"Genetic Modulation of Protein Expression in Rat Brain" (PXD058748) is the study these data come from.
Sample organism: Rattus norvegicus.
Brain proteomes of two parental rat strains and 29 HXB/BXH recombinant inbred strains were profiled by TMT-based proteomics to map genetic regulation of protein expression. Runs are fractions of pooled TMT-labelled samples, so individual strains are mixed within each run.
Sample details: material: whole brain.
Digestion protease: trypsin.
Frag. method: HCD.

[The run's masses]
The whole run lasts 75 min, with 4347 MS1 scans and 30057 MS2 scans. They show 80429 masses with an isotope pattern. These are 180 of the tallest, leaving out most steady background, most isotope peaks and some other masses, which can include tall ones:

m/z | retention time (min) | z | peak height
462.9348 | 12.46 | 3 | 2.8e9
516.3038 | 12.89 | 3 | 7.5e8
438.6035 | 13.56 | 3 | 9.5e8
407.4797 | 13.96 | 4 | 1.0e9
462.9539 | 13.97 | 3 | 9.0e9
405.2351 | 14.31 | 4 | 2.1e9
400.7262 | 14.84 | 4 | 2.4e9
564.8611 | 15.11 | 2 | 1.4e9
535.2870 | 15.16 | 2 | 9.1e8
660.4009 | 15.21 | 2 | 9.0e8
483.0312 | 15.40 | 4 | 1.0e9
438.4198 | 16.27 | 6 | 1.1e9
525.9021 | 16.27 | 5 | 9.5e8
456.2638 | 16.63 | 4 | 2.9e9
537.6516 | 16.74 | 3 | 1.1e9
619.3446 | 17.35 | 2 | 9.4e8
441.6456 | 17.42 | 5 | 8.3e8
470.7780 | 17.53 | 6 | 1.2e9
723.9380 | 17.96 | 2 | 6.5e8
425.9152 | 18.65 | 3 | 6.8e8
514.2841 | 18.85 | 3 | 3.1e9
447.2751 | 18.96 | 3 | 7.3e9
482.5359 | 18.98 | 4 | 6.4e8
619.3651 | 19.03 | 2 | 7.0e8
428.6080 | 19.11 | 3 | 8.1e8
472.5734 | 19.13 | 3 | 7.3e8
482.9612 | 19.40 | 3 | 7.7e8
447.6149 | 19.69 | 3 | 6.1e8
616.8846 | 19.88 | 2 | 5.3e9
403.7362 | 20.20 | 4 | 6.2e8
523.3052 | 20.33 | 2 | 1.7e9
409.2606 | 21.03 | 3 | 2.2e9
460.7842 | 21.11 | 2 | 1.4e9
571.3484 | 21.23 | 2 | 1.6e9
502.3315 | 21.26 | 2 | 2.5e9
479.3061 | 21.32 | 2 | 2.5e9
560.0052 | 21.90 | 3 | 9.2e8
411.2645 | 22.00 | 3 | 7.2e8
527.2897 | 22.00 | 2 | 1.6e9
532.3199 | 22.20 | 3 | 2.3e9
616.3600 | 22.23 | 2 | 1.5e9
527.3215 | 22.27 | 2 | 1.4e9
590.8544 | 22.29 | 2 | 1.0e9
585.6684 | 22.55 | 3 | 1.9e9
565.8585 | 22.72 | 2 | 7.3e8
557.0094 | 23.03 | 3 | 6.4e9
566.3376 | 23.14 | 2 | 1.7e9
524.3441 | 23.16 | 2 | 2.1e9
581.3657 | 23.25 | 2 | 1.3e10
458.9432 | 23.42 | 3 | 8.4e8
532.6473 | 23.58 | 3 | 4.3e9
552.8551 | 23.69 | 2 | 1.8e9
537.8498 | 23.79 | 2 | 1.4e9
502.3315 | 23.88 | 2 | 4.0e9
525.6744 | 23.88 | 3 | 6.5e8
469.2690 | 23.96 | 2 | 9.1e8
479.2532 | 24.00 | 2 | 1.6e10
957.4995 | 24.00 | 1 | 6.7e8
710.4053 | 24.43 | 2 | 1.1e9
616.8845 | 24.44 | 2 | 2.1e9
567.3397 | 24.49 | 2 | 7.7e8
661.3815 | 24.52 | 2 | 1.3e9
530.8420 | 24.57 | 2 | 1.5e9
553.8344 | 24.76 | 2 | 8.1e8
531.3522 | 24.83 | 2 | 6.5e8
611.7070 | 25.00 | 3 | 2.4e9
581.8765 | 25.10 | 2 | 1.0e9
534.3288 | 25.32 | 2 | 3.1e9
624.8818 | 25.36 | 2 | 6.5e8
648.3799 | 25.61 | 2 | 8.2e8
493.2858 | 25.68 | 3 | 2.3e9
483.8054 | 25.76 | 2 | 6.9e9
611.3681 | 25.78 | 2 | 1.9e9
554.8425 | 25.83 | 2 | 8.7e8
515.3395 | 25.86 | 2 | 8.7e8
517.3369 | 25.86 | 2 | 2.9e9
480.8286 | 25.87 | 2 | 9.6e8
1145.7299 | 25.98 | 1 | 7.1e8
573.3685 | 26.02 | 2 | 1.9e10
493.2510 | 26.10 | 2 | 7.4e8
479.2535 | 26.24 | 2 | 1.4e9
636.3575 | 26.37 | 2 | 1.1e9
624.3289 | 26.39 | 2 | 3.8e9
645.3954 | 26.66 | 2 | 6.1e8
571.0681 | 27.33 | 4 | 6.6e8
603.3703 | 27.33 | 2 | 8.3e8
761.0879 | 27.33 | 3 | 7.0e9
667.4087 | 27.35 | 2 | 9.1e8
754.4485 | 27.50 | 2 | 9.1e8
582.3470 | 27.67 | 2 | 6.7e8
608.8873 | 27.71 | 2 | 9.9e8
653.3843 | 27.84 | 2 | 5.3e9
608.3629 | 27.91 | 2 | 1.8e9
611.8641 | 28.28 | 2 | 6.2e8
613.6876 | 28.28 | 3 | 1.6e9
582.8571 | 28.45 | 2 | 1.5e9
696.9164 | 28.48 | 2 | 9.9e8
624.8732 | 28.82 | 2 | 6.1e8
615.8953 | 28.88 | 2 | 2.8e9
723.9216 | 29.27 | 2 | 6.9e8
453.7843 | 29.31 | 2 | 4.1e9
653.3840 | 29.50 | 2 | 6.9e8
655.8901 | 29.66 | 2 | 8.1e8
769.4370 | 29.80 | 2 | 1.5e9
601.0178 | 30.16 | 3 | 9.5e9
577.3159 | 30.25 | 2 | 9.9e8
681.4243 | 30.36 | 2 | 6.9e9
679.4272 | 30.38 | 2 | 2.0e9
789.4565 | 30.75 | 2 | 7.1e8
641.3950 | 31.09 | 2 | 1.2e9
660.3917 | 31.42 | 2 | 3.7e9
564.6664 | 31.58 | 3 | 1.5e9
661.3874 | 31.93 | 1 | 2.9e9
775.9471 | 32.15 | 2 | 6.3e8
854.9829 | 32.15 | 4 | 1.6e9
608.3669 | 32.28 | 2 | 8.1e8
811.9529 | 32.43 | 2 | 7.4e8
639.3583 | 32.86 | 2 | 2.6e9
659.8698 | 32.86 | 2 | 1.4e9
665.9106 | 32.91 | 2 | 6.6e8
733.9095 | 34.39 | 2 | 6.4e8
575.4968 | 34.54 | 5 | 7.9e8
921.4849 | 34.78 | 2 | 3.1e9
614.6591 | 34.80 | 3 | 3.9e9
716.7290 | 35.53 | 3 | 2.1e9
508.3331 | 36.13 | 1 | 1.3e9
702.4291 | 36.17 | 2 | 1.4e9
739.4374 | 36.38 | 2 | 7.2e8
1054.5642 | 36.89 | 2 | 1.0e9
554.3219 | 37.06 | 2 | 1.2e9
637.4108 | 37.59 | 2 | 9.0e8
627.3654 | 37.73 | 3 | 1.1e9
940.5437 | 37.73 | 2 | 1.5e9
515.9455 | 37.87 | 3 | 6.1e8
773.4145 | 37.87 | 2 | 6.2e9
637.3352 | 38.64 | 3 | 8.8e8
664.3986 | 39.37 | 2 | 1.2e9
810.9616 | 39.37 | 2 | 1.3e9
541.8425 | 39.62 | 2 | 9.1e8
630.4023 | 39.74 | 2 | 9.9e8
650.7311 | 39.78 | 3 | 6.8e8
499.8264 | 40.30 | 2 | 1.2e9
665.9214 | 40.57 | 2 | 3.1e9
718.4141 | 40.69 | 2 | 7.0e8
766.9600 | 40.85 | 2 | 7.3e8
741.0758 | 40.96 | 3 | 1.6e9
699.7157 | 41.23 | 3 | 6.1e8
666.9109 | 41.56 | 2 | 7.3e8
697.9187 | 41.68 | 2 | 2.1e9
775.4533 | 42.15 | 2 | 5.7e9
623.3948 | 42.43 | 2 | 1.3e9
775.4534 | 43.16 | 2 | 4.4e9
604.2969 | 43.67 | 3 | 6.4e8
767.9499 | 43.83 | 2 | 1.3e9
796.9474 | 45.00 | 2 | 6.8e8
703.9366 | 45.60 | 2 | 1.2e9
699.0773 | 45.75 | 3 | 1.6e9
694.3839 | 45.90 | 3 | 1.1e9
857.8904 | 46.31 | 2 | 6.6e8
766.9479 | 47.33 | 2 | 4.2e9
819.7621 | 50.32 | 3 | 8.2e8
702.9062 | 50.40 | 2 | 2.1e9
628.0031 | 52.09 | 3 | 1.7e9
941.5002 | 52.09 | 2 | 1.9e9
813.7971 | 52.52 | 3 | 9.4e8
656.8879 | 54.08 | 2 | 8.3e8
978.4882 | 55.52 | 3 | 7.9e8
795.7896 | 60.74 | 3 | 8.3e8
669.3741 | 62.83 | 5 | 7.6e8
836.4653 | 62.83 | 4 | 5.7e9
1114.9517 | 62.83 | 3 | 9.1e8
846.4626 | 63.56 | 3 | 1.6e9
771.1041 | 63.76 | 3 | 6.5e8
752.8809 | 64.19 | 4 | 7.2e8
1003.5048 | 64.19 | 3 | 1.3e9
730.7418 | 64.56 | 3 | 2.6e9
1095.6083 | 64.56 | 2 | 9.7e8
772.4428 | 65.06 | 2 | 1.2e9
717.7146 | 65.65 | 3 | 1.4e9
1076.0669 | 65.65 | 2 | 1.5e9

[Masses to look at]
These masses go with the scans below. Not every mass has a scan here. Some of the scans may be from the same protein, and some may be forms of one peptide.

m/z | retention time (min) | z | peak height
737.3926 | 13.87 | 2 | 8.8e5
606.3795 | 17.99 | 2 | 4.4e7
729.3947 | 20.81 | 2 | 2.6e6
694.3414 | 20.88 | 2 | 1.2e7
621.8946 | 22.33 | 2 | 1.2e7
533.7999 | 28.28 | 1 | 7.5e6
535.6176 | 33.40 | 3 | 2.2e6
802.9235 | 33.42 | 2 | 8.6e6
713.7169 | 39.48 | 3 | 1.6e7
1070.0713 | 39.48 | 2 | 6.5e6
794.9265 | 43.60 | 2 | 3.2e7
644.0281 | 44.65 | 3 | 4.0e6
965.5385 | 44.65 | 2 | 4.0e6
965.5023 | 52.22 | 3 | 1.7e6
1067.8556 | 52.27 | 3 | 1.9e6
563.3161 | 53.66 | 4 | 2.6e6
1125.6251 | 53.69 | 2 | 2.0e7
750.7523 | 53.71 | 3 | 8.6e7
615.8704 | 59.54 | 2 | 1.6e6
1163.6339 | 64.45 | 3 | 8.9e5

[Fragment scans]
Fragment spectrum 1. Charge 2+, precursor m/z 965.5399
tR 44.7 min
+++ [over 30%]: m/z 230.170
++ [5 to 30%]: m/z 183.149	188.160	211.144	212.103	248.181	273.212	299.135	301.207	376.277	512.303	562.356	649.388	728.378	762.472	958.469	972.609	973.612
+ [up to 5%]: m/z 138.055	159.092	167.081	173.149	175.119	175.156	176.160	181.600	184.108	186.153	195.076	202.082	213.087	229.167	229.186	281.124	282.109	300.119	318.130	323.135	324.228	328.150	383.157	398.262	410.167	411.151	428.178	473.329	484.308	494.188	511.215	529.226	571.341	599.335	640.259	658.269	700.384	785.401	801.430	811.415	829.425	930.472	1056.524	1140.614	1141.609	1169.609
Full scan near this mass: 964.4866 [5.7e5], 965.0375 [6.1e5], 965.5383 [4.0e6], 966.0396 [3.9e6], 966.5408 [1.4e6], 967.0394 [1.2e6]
Top candidate: [+229.1629]-APNSETEPLLSWK[+229.1629] (0.99)
Protein: Na(+)/dicarboxylate cotransporter 3 (Slc13a3, Q9Z0Z5)
Explained peaks:
ion	m/z
imm W	159.092
whole tag	230.170
a1+	273.212
internal-PNS-H2O	281.124
internal-PNS	299.135
internal-SET-H2O	300.119
b1+	301.207
internal-SET	318.130
internal-PLL	324.228
internal-TEP	328.150
y1+	376.277
b2+	398.262
internal-PNSE	428.178
a3+	484.308
b3+	512.303
internal-PNSET	529.226
y2+	562.356
a4+	571.341
b4+	599.335
y3+	649.388
internal-PNSETE	658.269
a5+	700.384
b5+	728.378
y4+	762.472
a6+	801.430
b6-H2O+	811.415
b6+	829.425
a7+	930.472
b7+	958.469
y6+	972.609
y6+ M+1	973.612

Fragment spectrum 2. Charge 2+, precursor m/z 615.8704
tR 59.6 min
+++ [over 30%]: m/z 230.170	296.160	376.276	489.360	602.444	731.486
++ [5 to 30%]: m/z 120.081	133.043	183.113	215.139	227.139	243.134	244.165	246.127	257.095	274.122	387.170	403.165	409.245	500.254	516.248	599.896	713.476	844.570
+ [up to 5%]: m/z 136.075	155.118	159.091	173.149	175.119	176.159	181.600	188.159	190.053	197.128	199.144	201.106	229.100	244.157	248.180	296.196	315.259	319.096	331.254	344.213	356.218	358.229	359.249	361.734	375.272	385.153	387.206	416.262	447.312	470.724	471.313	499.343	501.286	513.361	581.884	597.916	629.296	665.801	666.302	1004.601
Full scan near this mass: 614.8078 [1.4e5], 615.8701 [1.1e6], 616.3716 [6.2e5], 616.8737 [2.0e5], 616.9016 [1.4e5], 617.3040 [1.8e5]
Top candidate: [+42.0106]-ALC[+57.0215]LELLK[+229.1629] (0.99)
Protein: DLG associated protein 4 (Dlgap4, A0A8I6A541)
Explained peaks:
ion	m/z
imm C(cam)	133.043
a2+	199.144
internal-LE-CO	215.139
b2+	227.139
whole tag	230.170
internal-LE	243.134
internal-LC[+57.0215]-CO	246.127
internal-LC[+57.0215]	274.122
internal-LEL	356.218
y1-NH3+	359.249
y1+	376.276
internal-C[+57.0215]LE-H2O	385.153
b3+	387.170
internal-LC[+57.0215]L	387.206
internal-C[+57.0215]LE	403.165
y2+	489.360
b4+	500.254
internal-LC[+57.0215]LE	516.248
y3+	602.444
b5+	629.296
y4-H2O+	713.476
y4+	731.486
y5+	844.570
y6+	1004.601

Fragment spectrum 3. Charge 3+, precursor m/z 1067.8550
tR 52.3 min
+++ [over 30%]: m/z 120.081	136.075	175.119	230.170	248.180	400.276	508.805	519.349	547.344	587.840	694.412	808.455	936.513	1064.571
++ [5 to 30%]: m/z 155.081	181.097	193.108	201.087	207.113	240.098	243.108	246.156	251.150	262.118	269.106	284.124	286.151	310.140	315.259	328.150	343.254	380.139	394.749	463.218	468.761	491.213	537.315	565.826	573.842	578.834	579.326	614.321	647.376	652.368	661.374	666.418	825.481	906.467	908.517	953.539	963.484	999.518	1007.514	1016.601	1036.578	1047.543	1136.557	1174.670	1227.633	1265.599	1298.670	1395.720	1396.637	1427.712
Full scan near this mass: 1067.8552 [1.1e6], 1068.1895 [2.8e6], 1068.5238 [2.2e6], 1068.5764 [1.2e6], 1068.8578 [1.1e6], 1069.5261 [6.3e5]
Top candidate: [+229.1629]-IGFFNQQYAEQLHMEETPTEYLQR (0.99)
Protein: ATP-binding cassette sub-family F member 1 (Abcf1, Q6MG08)
Explained peaks:
ion	m/z
imm F	120.081
imm Y	136.075
y1+	175.119
internal-AE	201.087
whole tag	230.170
internal-NQ	243.108
internal-LH	251.150
internal-FN	262.118
internal-HM	269.106
y2-NH3+	286.151
internal-ETP-H2O	310.140
a1+	315.259
internal-ETP	328.150
b1+	343.254
b2+	400.276
internal-PTEY	491.213
a3+	519.349
b3+	547.344
y4+	579.326
a4+	666.418
b4+	694.412
b5+	808.455
y7+	906.467
a6+	908.517
b6+	936.513
y8+	1007.514
a7+	1036.578
b7-NH3+	1047.543
b7+	1064.571
y9+	1136.557
b8+	1227.633
y10+	1265.599
b9+	1298.670
y11+	1396.637
b10+	1427.712

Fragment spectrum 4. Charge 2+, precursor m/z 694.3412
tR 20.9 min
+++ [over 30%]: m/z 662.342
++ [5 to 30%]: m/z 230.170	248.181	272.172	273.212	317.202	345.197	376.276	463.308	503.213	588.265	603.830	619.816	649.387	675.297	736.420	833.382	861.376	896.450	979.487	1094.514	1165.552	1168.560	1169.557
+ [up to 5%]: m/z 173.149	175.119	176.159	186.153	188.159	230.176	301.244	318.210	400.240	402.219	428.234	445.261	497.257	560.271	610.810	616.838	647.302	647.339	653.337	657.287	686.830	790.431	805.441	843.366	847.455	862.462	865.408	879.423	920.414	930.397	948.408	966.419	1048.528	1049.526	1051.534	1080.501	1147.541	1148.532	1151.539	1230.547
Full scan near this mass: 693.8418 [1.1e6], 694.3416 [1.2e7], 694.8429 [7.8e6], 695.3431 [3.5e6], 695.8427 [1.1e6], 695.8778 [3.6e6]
Top candidate: [+229.1629]-DM[+15.9949]C[+57.0215]SWSK[+229.1629] (0.99)
Protein: Unconventional myosin-Va (Myo5a, Q9QYF3)
Explained peaks:
ion	m/z
whole tag	230.170
a1+	317.202
b1+	345.197
y1+	376.276
b2-CH4SO+	428.234
y2+	463.308
b3-CH4SO+	588.265
y3+	649.387
prec-CH4SO++	662.342
b4-CH4SO+	675.297
y4+	736.420
b5-CH4SO+	861.376
y5-NH3+	879.423
y5+	896.450
b6-CH4SO+	948.408
y6-CH4SO+	979.487

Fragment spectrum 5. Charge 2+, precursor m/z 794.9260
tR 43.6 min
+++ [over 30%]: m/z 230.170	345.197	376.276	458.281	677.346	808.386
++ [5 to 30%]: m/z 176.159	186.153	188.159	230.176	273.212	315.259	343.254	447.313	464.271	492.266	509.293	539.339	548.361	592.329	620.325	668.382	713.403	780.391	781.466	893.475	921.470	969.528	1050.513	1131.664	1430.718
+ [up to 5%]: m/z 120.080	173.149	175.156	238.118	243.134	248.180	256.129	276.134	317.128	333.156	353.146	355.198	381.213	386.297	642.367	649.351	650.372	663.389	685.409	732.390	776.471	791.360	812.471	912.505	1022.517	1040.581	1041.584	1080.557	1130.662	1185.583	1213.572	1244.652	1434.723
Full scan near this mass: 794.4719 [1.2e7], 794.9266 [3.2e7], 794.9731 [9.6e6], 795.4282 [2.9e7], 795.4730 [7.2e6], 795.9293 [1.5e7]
Top candidate: [+229.1629]-DFQGMLEYK[+229.1629] (0.99)
Protein: Unconventional myosin-Va (Myo5a, Q9QYF3)
Explained peaks:
ion	m/z
imm F	120.080
whole tag	230.170
internal-LE	243.134
internal-FQ	276.134
internal-QGM	317.128
internal-FQG	333.156
b1+	345.197
y1+	376.276
a2+	464.271
b2+	492.266
y2+	539.339
a3+	592.329
b3+	620.325
a4+	649.351
y3-H2O+	650.372
y3+	668.382
b4+	677.346
a5+	780.391
y4+	781.466
b5-NH3+	791.360
b5+	808.386
a6+	893.475
y5+	912.505
b6+	921.470
y6+	969.528
a7+	1022.517
b7+	1050.513
y7-NH3+	1080.557
a8+	1185.583
b8+	1213.572
y8+	1244.652
Probably mixed in: [+229.1629]-LDPSAVLDTAK[+229.1629] [z=2] - y2+ 447.313, b2+ 458.281, y3+ 548.361, b4+ 642.367, y4+ 663.389, b5+ 713.403, y5+ 776.471, b6+ 812.471, b8+ 1040.581, y9+ 1130.662

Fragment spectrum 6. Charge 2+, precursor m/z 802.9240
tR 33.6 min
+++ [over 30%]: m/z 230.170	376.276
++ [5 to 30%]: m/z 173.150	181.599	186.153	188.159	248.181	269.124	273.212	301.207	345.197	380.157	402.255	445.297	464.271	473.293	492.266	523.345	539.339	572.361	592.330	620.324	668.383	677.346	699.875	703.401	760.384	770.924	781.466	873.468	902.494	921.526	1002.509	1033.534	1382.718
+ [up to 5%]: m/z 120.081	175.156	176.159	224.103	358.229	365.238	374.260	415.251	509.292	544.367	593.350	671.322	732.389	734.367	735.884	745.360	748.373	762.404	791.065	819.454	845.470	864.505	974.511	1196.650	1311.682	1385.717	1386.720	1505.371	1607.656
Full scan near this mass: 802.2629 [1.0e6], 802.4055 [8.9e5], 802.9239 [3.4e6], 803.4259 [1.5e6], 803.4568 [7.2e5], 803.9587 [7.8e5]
Relative to scan 5, this peptide measures about 16.00 Da heavier. The peaks in common include scan 5's b1+, b2+, b3+, b4+, y1+, y2+, y3+ and y4+.
Top candidate: [+229.1629]-DFQGM[+15.9949]LEYK[+229.1629] (0.99)
Protein: Unconventional myosin-Va (Myo5a, Q9QYF3)
Explained peaks:
ion	m/z
imm F	120.081
whole tag	230.170
b1+	345.197
y1+	376.276
a2+	464.271
b2+	492.266
y2+	539.339
a3+	592.330
b3+	620.324
y3+	668.383
b4+	677.346
b5-CH4SO+	760.384
prec-CH4SO++	770.924
y4+	781.466
y5-CH4SO+	864.505
b6-CH4SO+	873.468
y6-CH4SO+	921.526
b7-CH4SO+	1002.509
y8-CH4SO+	1196.650

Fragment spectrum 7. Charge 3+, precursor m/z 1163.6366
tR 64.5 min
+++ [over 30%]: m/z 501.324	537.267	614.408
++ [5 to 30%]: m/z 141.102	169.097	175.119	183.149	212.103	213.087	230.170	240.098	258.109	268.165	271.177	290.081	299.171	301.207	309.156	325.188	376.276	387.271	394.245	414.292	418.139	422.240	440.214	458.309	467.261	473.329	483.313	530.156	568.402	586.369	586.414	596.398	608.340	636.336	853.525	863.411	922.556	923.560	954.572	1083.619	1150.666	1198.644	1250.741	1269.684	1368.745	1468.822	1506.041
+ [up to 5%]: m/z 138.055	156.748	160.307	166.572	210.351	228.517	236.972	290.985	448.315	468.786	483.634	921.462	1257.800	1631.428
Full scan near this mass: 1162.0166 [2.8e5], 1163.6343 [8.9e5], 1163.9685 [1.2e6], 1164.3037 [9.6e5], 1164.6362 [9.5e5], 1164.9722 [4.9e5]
Top candidate: [+229.1629]-ALSIPPNIDVLLC[+57.0215]EQEVVADETPAVQAVLR (0.99)
Protein: ATP-binding cassette sub-family F member 1 (Abcf1, Q6MG08)
Explained peaks:
ion	m/z
internal-PA-CO	141.102
internal-PA	169.097
y1+	175.119
internal-PN	212.103
whole tag	230.170
internal-EQ-H2O	240.098
internal-EQ	258.109
internal-PAV	268.165
y2-NH3+	271.177
internal-C[+57.0215]E	290.081
internal-AVQ	299.171
b1+	301.207
internal-PPN	309.156
internal-PNI	325.188
y3+	387.271
b2+	414.292
internal-C[+57.0215]EQ	418.139
internal-IPPN	422.240
internal-PNID	440.214
y4+	458.309
internal-PAVQA	467.261
y9-H2O++	468.786
a3+	473.329
b3-H2O+	483.313
b3+	501.324
internal-PPNID	537.267
y5+	586.369
a4+	586.414
b4-H2O+	596.398
b4+	614.408
internal-PPNIDV	636.336
y8+	853.525
b7+	922.556
b7+ M+1	923.560
y9+	954.572
y10+	1083.619
b9+	1150.666
y11+	1198.644
y12+	1269.684
y13+	1368.745

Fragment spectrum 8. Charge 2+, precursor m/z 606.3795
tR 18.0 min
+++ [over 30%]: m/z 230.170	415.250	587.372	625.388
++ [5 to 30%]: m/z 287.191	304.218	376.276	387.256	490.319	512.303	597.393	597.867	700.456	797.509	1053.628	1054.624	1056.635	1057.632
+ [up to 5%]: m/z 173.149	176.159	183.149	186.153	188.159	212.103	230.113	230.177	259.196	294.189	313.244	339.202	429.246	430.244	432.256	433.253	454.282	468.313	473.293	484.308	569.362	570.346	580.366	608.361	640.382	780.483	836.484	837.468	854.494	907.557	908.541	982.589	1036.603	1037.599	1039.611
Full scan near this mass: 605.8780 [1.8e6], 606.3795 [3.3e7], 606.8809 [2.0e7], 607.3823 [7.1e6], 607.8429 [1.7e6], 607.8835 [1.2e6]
Top candidate: [+229.1629]-GQPIPNK[+229.1629] (0.90) / [+229.1629]-GQPLPNK[+229.1629] (0.05)
Protein: Alpha-1-macroglobulin (A1m, Q63041) (or a close relative)
Explained peaks (top candidate):
ion	m/z
internal-PN	212.103
whole tag	230.170
a1+	259.196
b1+	287.191
internal-QPI	339.202
y1+	376.276
a2+	387.256
b2+	415.250
y2-NH3+	473.293
a3+	484.308
y2+	490.319
b3+	512.303
y3-H2O+	569.362
y3-NH3+	570.346
y3+	587.372
a4+	597.393
prec-NH3++	597.867
b4-NH3+	608.361
b4+	625.388
y4+	700.456
y5-NH3+	780.483
y5+	797.509
b6+	836.484
y6-NH3+	908.541

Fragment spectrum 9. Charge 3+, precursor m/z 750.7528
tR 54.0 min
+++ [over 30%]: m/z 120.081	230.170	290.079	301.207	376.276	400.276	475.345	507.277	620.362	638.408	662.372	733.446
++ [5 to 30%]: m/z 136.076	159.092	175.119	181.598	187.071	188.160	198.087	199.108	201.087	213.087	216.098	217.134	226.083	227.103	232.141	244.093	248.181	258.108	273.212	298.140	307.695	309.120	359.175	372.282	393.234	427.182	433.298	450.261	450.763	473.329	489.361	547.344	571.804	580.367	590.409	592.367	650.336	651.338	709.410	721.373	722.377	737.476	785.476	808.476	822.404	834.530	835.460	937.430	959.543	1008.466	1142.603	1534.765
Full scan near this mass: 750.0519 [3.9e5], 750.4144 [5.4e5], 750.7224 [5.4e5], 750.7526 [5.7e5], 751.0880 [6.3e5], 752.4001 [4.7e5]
Top candidate: [+229.1629]-YNILPEAEGEAPFTLK[+229.1629] (0.99)
Protein: Alpha-1-macroglobulin (A1m, Q63041)
Explained peaks:
ion	m/z
imm F	120.081
imm Y	136.076
whole tag	230.170
internal-AEG	258.108
internal-PEA	298.140
y1+	376.276
b1+	393.234
internal-PEAE	427.182
y2+	489.361
b2+	507.277
y3+	590.409
a3+	592.367
b3+	620.362
b4+	733.446
y4+	737.476
y5+	834.530
b6+	959.543
b8-NH3+	1142.603

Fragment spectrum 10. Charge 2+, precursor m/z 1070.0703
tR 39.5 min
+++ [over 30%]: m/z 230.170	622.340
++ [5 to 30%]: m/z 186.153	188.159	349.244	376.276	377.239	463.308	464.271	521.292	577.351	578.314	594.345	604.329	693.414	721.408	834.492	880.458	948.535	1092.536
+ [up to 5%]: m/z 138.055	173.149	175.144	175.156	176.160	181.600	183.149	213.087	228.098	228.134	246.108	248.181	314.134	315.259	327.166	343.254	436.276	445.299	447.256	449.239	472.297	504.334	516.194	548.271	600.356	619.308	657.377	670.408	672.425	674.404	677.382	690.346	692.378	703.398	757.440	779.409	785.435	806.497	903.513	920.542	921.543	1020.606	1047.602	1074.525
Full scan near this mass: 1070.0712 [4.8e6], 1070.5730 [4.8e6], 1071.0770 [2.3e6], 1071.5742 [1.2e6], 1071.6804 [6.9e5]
Top candidate: [+229.1629]-FSGTVLNVPDTSDNSK[+229.1629] (0.99)
Protein: Serine/threonine-protein kinase MRCK beta (Cdc42bpb, Q7TT49)
Explained peaks:
ion	m/z
internal-PD	213.087
internal-SGT-H2O	228.098
internal-LN	228.134
whole tag	230.170
internal-SGT	246.108
internal-PDT	314.134
a1+	349.244
y1+	376.276
b1+	377.239
a2+	436.276
y2-H2O+	445.299
y2+	463.308
b2+	464.271
internal-PDTSD	516.194
b3+	521.292
y3+	577.351
a4+	594.345
b4-H2O+	604.329
b4+	622.340
y4+	692.378
a5+	693.414
b5-H2O+	703.398
b5+	721.408
y5+	779.409
a6+	806.497
b6+	834.492
y6+	880.458
a7+	920.542
b7+	948.535
b8+	1047.602
y8-H2O+	1074.525
y8+	1092.536

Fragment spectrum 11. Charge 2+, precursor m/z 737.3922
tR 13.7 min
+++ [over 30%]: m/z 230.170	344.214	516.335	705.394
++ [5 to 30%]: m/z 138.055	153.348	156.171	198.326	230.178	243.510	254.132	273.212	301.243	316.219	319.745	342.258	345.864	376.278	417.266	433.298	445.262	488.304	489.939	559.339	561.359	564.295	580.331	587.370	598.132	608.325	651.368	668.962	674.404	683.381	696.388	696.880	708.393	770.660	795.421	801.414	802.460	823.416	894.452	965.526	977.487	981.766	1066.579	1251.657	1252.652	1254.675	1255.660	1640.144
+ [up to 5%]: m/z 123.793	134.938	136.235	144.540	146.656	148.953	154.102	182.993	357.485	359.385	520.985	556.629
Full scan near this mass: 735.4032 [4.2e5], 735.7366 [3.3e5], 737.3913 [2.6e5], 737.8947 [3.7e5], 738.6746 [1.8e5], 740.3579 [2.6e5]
Top candidate: [+229.1629]-NTYQSAM[+15.9949]GK[+229.1629] (0.99)
Protein: DNA-directed RNA polymerase subunit beta (Polr2b, A6JCV0)
Explained peaks:
ion	m/z
whole tag	230.170
a1+	316.219
b1+	344.214
y1+	376.278
a2+	417.266
y2+	433.298
b2+	445.262
y3-CH4SO+	516.335
y3+	580.331
y4-CH4SO+	587.370
b3+	608.325
y4+	651.368
y5-CH4SO+	674.404
prec-CH4SO++	705.394
a5+	795.421
y6-CH4SO+	802.460
b5+	823.416
b6+	894.452
y7-CH4SO+	965.526
b7-CH4SO+	977.487
y8-CH4SO+	1066.579

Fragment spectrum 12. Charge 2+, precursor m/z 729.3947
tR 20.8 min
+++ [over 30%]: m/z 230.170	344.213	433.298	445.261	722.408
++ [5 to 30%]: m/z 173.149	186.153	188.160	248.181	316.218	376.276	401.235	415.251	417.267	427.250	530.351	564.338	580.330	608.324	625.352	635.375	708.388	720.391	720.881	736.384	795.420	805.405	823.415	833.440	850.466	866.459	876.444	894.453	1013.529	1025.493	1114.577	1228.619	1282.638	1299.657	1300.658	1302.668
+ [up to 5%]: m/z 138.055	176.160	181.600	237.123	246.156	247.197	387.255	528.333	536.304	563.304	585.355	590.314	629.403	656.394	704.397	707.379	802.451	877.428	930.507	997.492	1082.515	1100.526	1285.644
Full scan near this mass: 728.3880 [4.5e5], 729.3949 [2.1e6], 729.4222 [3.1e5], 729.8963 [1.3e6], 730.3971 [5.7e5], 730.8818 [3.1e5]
Compared with scan 11, the neutral mass is about 16.00 Da lighter. Recurring here: scan 11's b1+, b2+, b3+, b5+, b6+, y1+ and y2+. Shifted by that mass: scan 11's y3+ to 564.338, y4+ to 635.375.
Top candidate: [+229.1629]-NTYQSAMGK[+229.1629] (0.99)
Protein: DNA-directed RNA polymerase subunit beta (Polr2b, A6JCV0)
Explained peaks:
ion	m/z
whole tag	230.170
a1+	316.218
b1+	344.213
y1+	376.276
a2+	417.267
b2-H2O+	427.250
y2+	433.298
b2+	445.261
y3+	564.338
a3+	580.330
b3-H2O+	590.314
b3+	608.324
y4+	635.375
y5-H2O+	704.397
a4+	708.388
prec-H2O++	720.391
prec-NH3++	720.881
y5+	722.408
b4+	736.384
a5+	795.420
b5-H2O+	805.405
b5+	823.415
y6-NH3+	833.440
y6+	850.466
a6+	866.459
b6-H2O+	876.444
b6-NH3+	877.428
b6+	894.453
a7+	997.492
y7+	1013.529
b7+	1025.493
b8+	1082.515
y8+	1114.577

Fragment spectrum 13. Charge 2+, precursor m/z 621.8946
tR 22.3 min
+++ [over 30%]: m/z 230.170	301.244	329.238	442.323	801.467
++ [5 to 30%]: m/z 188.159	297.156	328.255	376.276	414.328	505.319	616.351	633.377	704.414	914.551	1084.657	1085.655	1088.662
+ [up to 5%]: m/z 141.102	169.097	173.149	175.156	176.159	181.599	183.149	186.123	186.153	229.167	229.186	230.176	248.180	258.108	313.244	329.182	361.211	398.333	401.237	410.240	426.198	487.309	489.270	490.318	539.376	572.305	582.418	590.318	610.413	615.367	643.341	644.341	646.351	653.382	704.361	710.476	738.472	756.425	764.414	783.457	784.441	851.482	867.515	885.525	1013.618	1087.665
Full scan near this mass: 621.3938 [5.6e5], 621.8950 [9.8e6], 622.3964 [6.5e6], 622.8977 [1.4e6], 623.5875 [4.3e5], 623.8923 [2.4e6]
Top candidate: [+229.1629]-VLPAQEK[+229.1629] (0.99)
Protein: Leiomodin-1 (Lmod1, A0A0G2K0D3)
Explained peaks:
ion	m/z
internal-PA-CO	141.102
internal-PA	169.097
whole tag	230.170
internal-QE	258.108
internal-PAQ	297.156
a1+	301.244
b1+	329.238
y1+	376.276
y5++	401.237
internal-LPAQ	410.240
a2+	414.328
internal-PAQE	426.198
b2+	442.323
y2-H2O+	487.309
y2+	505.319
b3+	539.376
a4+	582.418
b4+	610.413
y3-H2O+	615.367
y3-NH3+	616.351
y3+	633.377
y4+	704.414
a5+	710.476
b5+	738.472
y5-H2O+	783.457
y5-NH3+	784.441
y5+	801.467
b6+	867.515
y6+	914.551

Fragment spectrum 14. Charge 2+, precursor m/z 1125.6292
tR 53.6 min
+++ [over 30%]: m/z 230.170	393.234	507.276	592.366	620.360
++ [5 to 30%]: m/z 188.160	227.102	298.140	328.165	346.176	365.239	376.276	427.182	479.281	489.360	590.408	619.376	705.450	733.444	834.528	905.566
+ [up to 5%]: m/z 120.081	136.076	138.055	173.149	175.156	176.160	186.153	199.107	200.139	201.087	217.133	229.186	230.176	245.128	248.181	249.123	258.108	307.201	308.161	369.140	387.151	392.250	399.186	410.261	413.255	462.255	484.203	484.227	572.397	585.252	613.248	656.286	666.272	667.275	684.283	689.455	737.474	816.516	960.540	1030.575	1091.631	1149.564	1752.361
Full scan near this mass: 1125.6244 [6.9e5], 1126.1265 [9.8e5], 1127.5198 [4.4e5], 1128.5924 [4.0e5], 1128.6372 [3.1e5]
Same neutral mass as scan 9, at another charge and at about the same time. The peaks in common include that scan's b2+, b3+, b4+, y1+, y2+, y3+, y4+ and y5+.
Top candidate: [+229.1629]-YNILPEAEGEAPFTLK[+229.1629] (0.99)
Protein: Alpha-1-macroglobulin (A1m, Q63041)
Explained peaks:
ion	m/z
imm F	120.081
imm Y	136.076
internal-PE-CO	199.107
internal-EA	201.087
internal-PF-CO	217.133
internal-PE	227.102
whole tag	230.170
internal-PF	245.128
internal-FT	249.123
internal-AEG	258.108
internal-PEA	298.140
internal-PFT-H2O	328.165
internal-PFT	346.176
a1+	365.239
y1+	376.276
internal-EAEG	387.151
b1+	393.234
internal-PEAE	427.182
a2+	479.281
internal-PEAEG	484.203
y2+	489.360
b2+	507.276
y3-H2O+	572.397
y3+	590.408
a3+	592.366
internal-PEAEGE	613.248
b3+	620.360
a4+	705.450
b4+	733.444
y4+	737.474
y5-H2O+	816.516
y5+	834.528
y6+	905.566
b7+	1030.575
y8+	1091.631

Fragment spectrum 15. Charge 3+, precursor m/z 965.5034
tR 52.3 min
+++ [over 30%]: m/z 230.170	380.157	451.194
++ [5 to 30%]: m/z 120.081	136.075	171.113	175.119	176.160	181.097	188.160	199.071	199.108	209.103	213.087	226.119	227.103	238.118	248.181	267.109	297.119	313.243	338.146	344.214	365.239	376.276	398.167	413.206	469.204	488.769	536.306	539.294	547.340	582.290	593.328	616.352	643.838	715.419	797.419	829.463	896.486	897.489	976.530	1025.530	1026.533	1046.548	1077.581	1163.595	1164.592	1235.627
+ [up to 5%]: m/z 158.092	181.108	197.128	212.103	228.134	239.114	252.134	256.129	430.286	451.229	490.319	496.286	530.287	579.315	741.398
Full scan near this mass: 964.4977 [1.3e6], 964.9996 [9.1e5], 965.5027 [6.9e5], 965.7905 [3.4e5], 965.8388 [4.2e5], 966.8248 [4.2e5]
Top candidate: [+229.1629]-SLGEVNFTATAEALQSPELC[+57.0215]GNK[+229.1629] (0.90)
Protein: Alpha-1-macroglobulin (A1m, Q63041)
Explained peaks:
ion	m/z
imm F	120.081
whole tag	230.170
y1+	376.276
b2+	430.286
y2+	490.319
y3+	547.340
b4+	616.352
b5+	715.419
b6+	829.463
b7+	976.530
y7+	1046.548
b8+	1077.581

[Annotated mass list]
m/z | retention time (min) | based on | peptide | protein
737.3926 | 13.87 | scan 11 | [+229.1629]-NTYQSAM[+15.9949]GK[+229.1629] | Polr2b
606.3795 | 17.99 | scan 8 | [+229.1629]-GQPIPNK[+229.1629] | A1m (or a close relative)
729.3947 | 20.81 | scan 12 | [+229.1629]-NTYQSAMGK[+229.1629] | Polr2b
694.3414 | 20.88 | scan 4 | [+229.1629]-DM[+15.9949]C[+57.0215]SWSK[+229.1629] | Myo5a
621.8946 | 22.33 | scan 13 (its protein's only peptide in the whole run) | [+229.1629]-VLPAQEK[+229.1629] | Lmod1 (rests on one peptide)
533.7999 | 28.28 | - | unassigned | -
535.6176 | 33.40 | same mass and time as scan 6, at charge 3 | [+229.1629]-DFQGM[+15.9949]LEYK[+229.1629] | Myo5a
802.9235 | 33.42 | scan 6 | [+229.1629]-DFQGM[+15.9949]LEYK[+229.1629] | Myo5a
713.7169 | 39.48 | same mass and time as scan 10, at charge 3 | [+229.1629]-FSGTVLNVPDTSDNSK[+229.1629] | Cdc42bpb
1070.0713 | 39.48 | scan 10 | [+229.1629]-FSGTVLNVPDTSDNSK[+229.1629] | Cdc42bpb
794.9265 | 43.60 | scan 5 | [+229.1629]-DFQGMLEYK[+229.1629] | Myo5a
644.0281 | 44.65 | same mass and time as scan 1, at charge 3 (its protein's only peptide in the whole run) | [+229.1629]-APNSETEPLLSWK[+229.1629] | Slc13a3 (rests on one peptide)
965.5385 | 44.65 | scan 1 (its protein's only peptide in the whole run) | [+229.1629]-APNSETEPLLSWK[+229.1629] | Slc13a3 (rests on one peptide)
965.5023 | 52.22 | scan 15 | [+229.1629]-SLGEVNFTATAEALQSPELC[+57.0215]GNK[+229.1629] | A1m
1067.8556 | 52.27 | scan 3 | [+229.1629]-IGFFNQQYAEQLHMEETPTEYLQR | Abcf1
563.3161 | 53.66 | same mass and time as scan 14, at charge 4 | [+229.1629]-YNILPEAEGEAPFTLK[+229.1629] | A1m
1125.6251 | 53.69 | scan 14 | [+229.1629]-YNILPEAEGEAPFTLK[+229.1629] | A1m
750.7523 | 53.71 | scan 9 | [+229.1629]-YNILPEAEGEAPFTLK[+229.1629] | A1m
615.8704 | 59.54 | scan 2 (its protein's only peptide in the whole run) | [+42.0106]-ALC[+57.0215]LELLK[+229.1629] | Dlgap4 (rests on one peptide)
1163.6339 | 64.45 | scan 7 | [+229.1629]-ALSIPPNIDVLLC[+57.0215]EQEVVADETPAVQAVLR | Abcf1

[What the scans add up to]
- Scans 3 and 7: 2 peptides of ATP-binding cassette sub-family F member 1 (Abcf1, Q6MG08). These scans cover residues 347-376 and 684-707 of its 839 residues.
- Scans 4, 5 and 6: 2 peptides of Unconventional myosin-Va (Myo5a, Q9QYF3). These scans cover residues 1445-1453 and 1682-1688 of its 1828 residues.
- Scans 8, 9, 14 and 15: 3 peptides of Alpha-1-macroglobulin (A1m, Q63041). These scans cover residues 375-381, 878-900 and 1353-1368 of its 1500 residues. 1 of the peptides could also come from a close relative.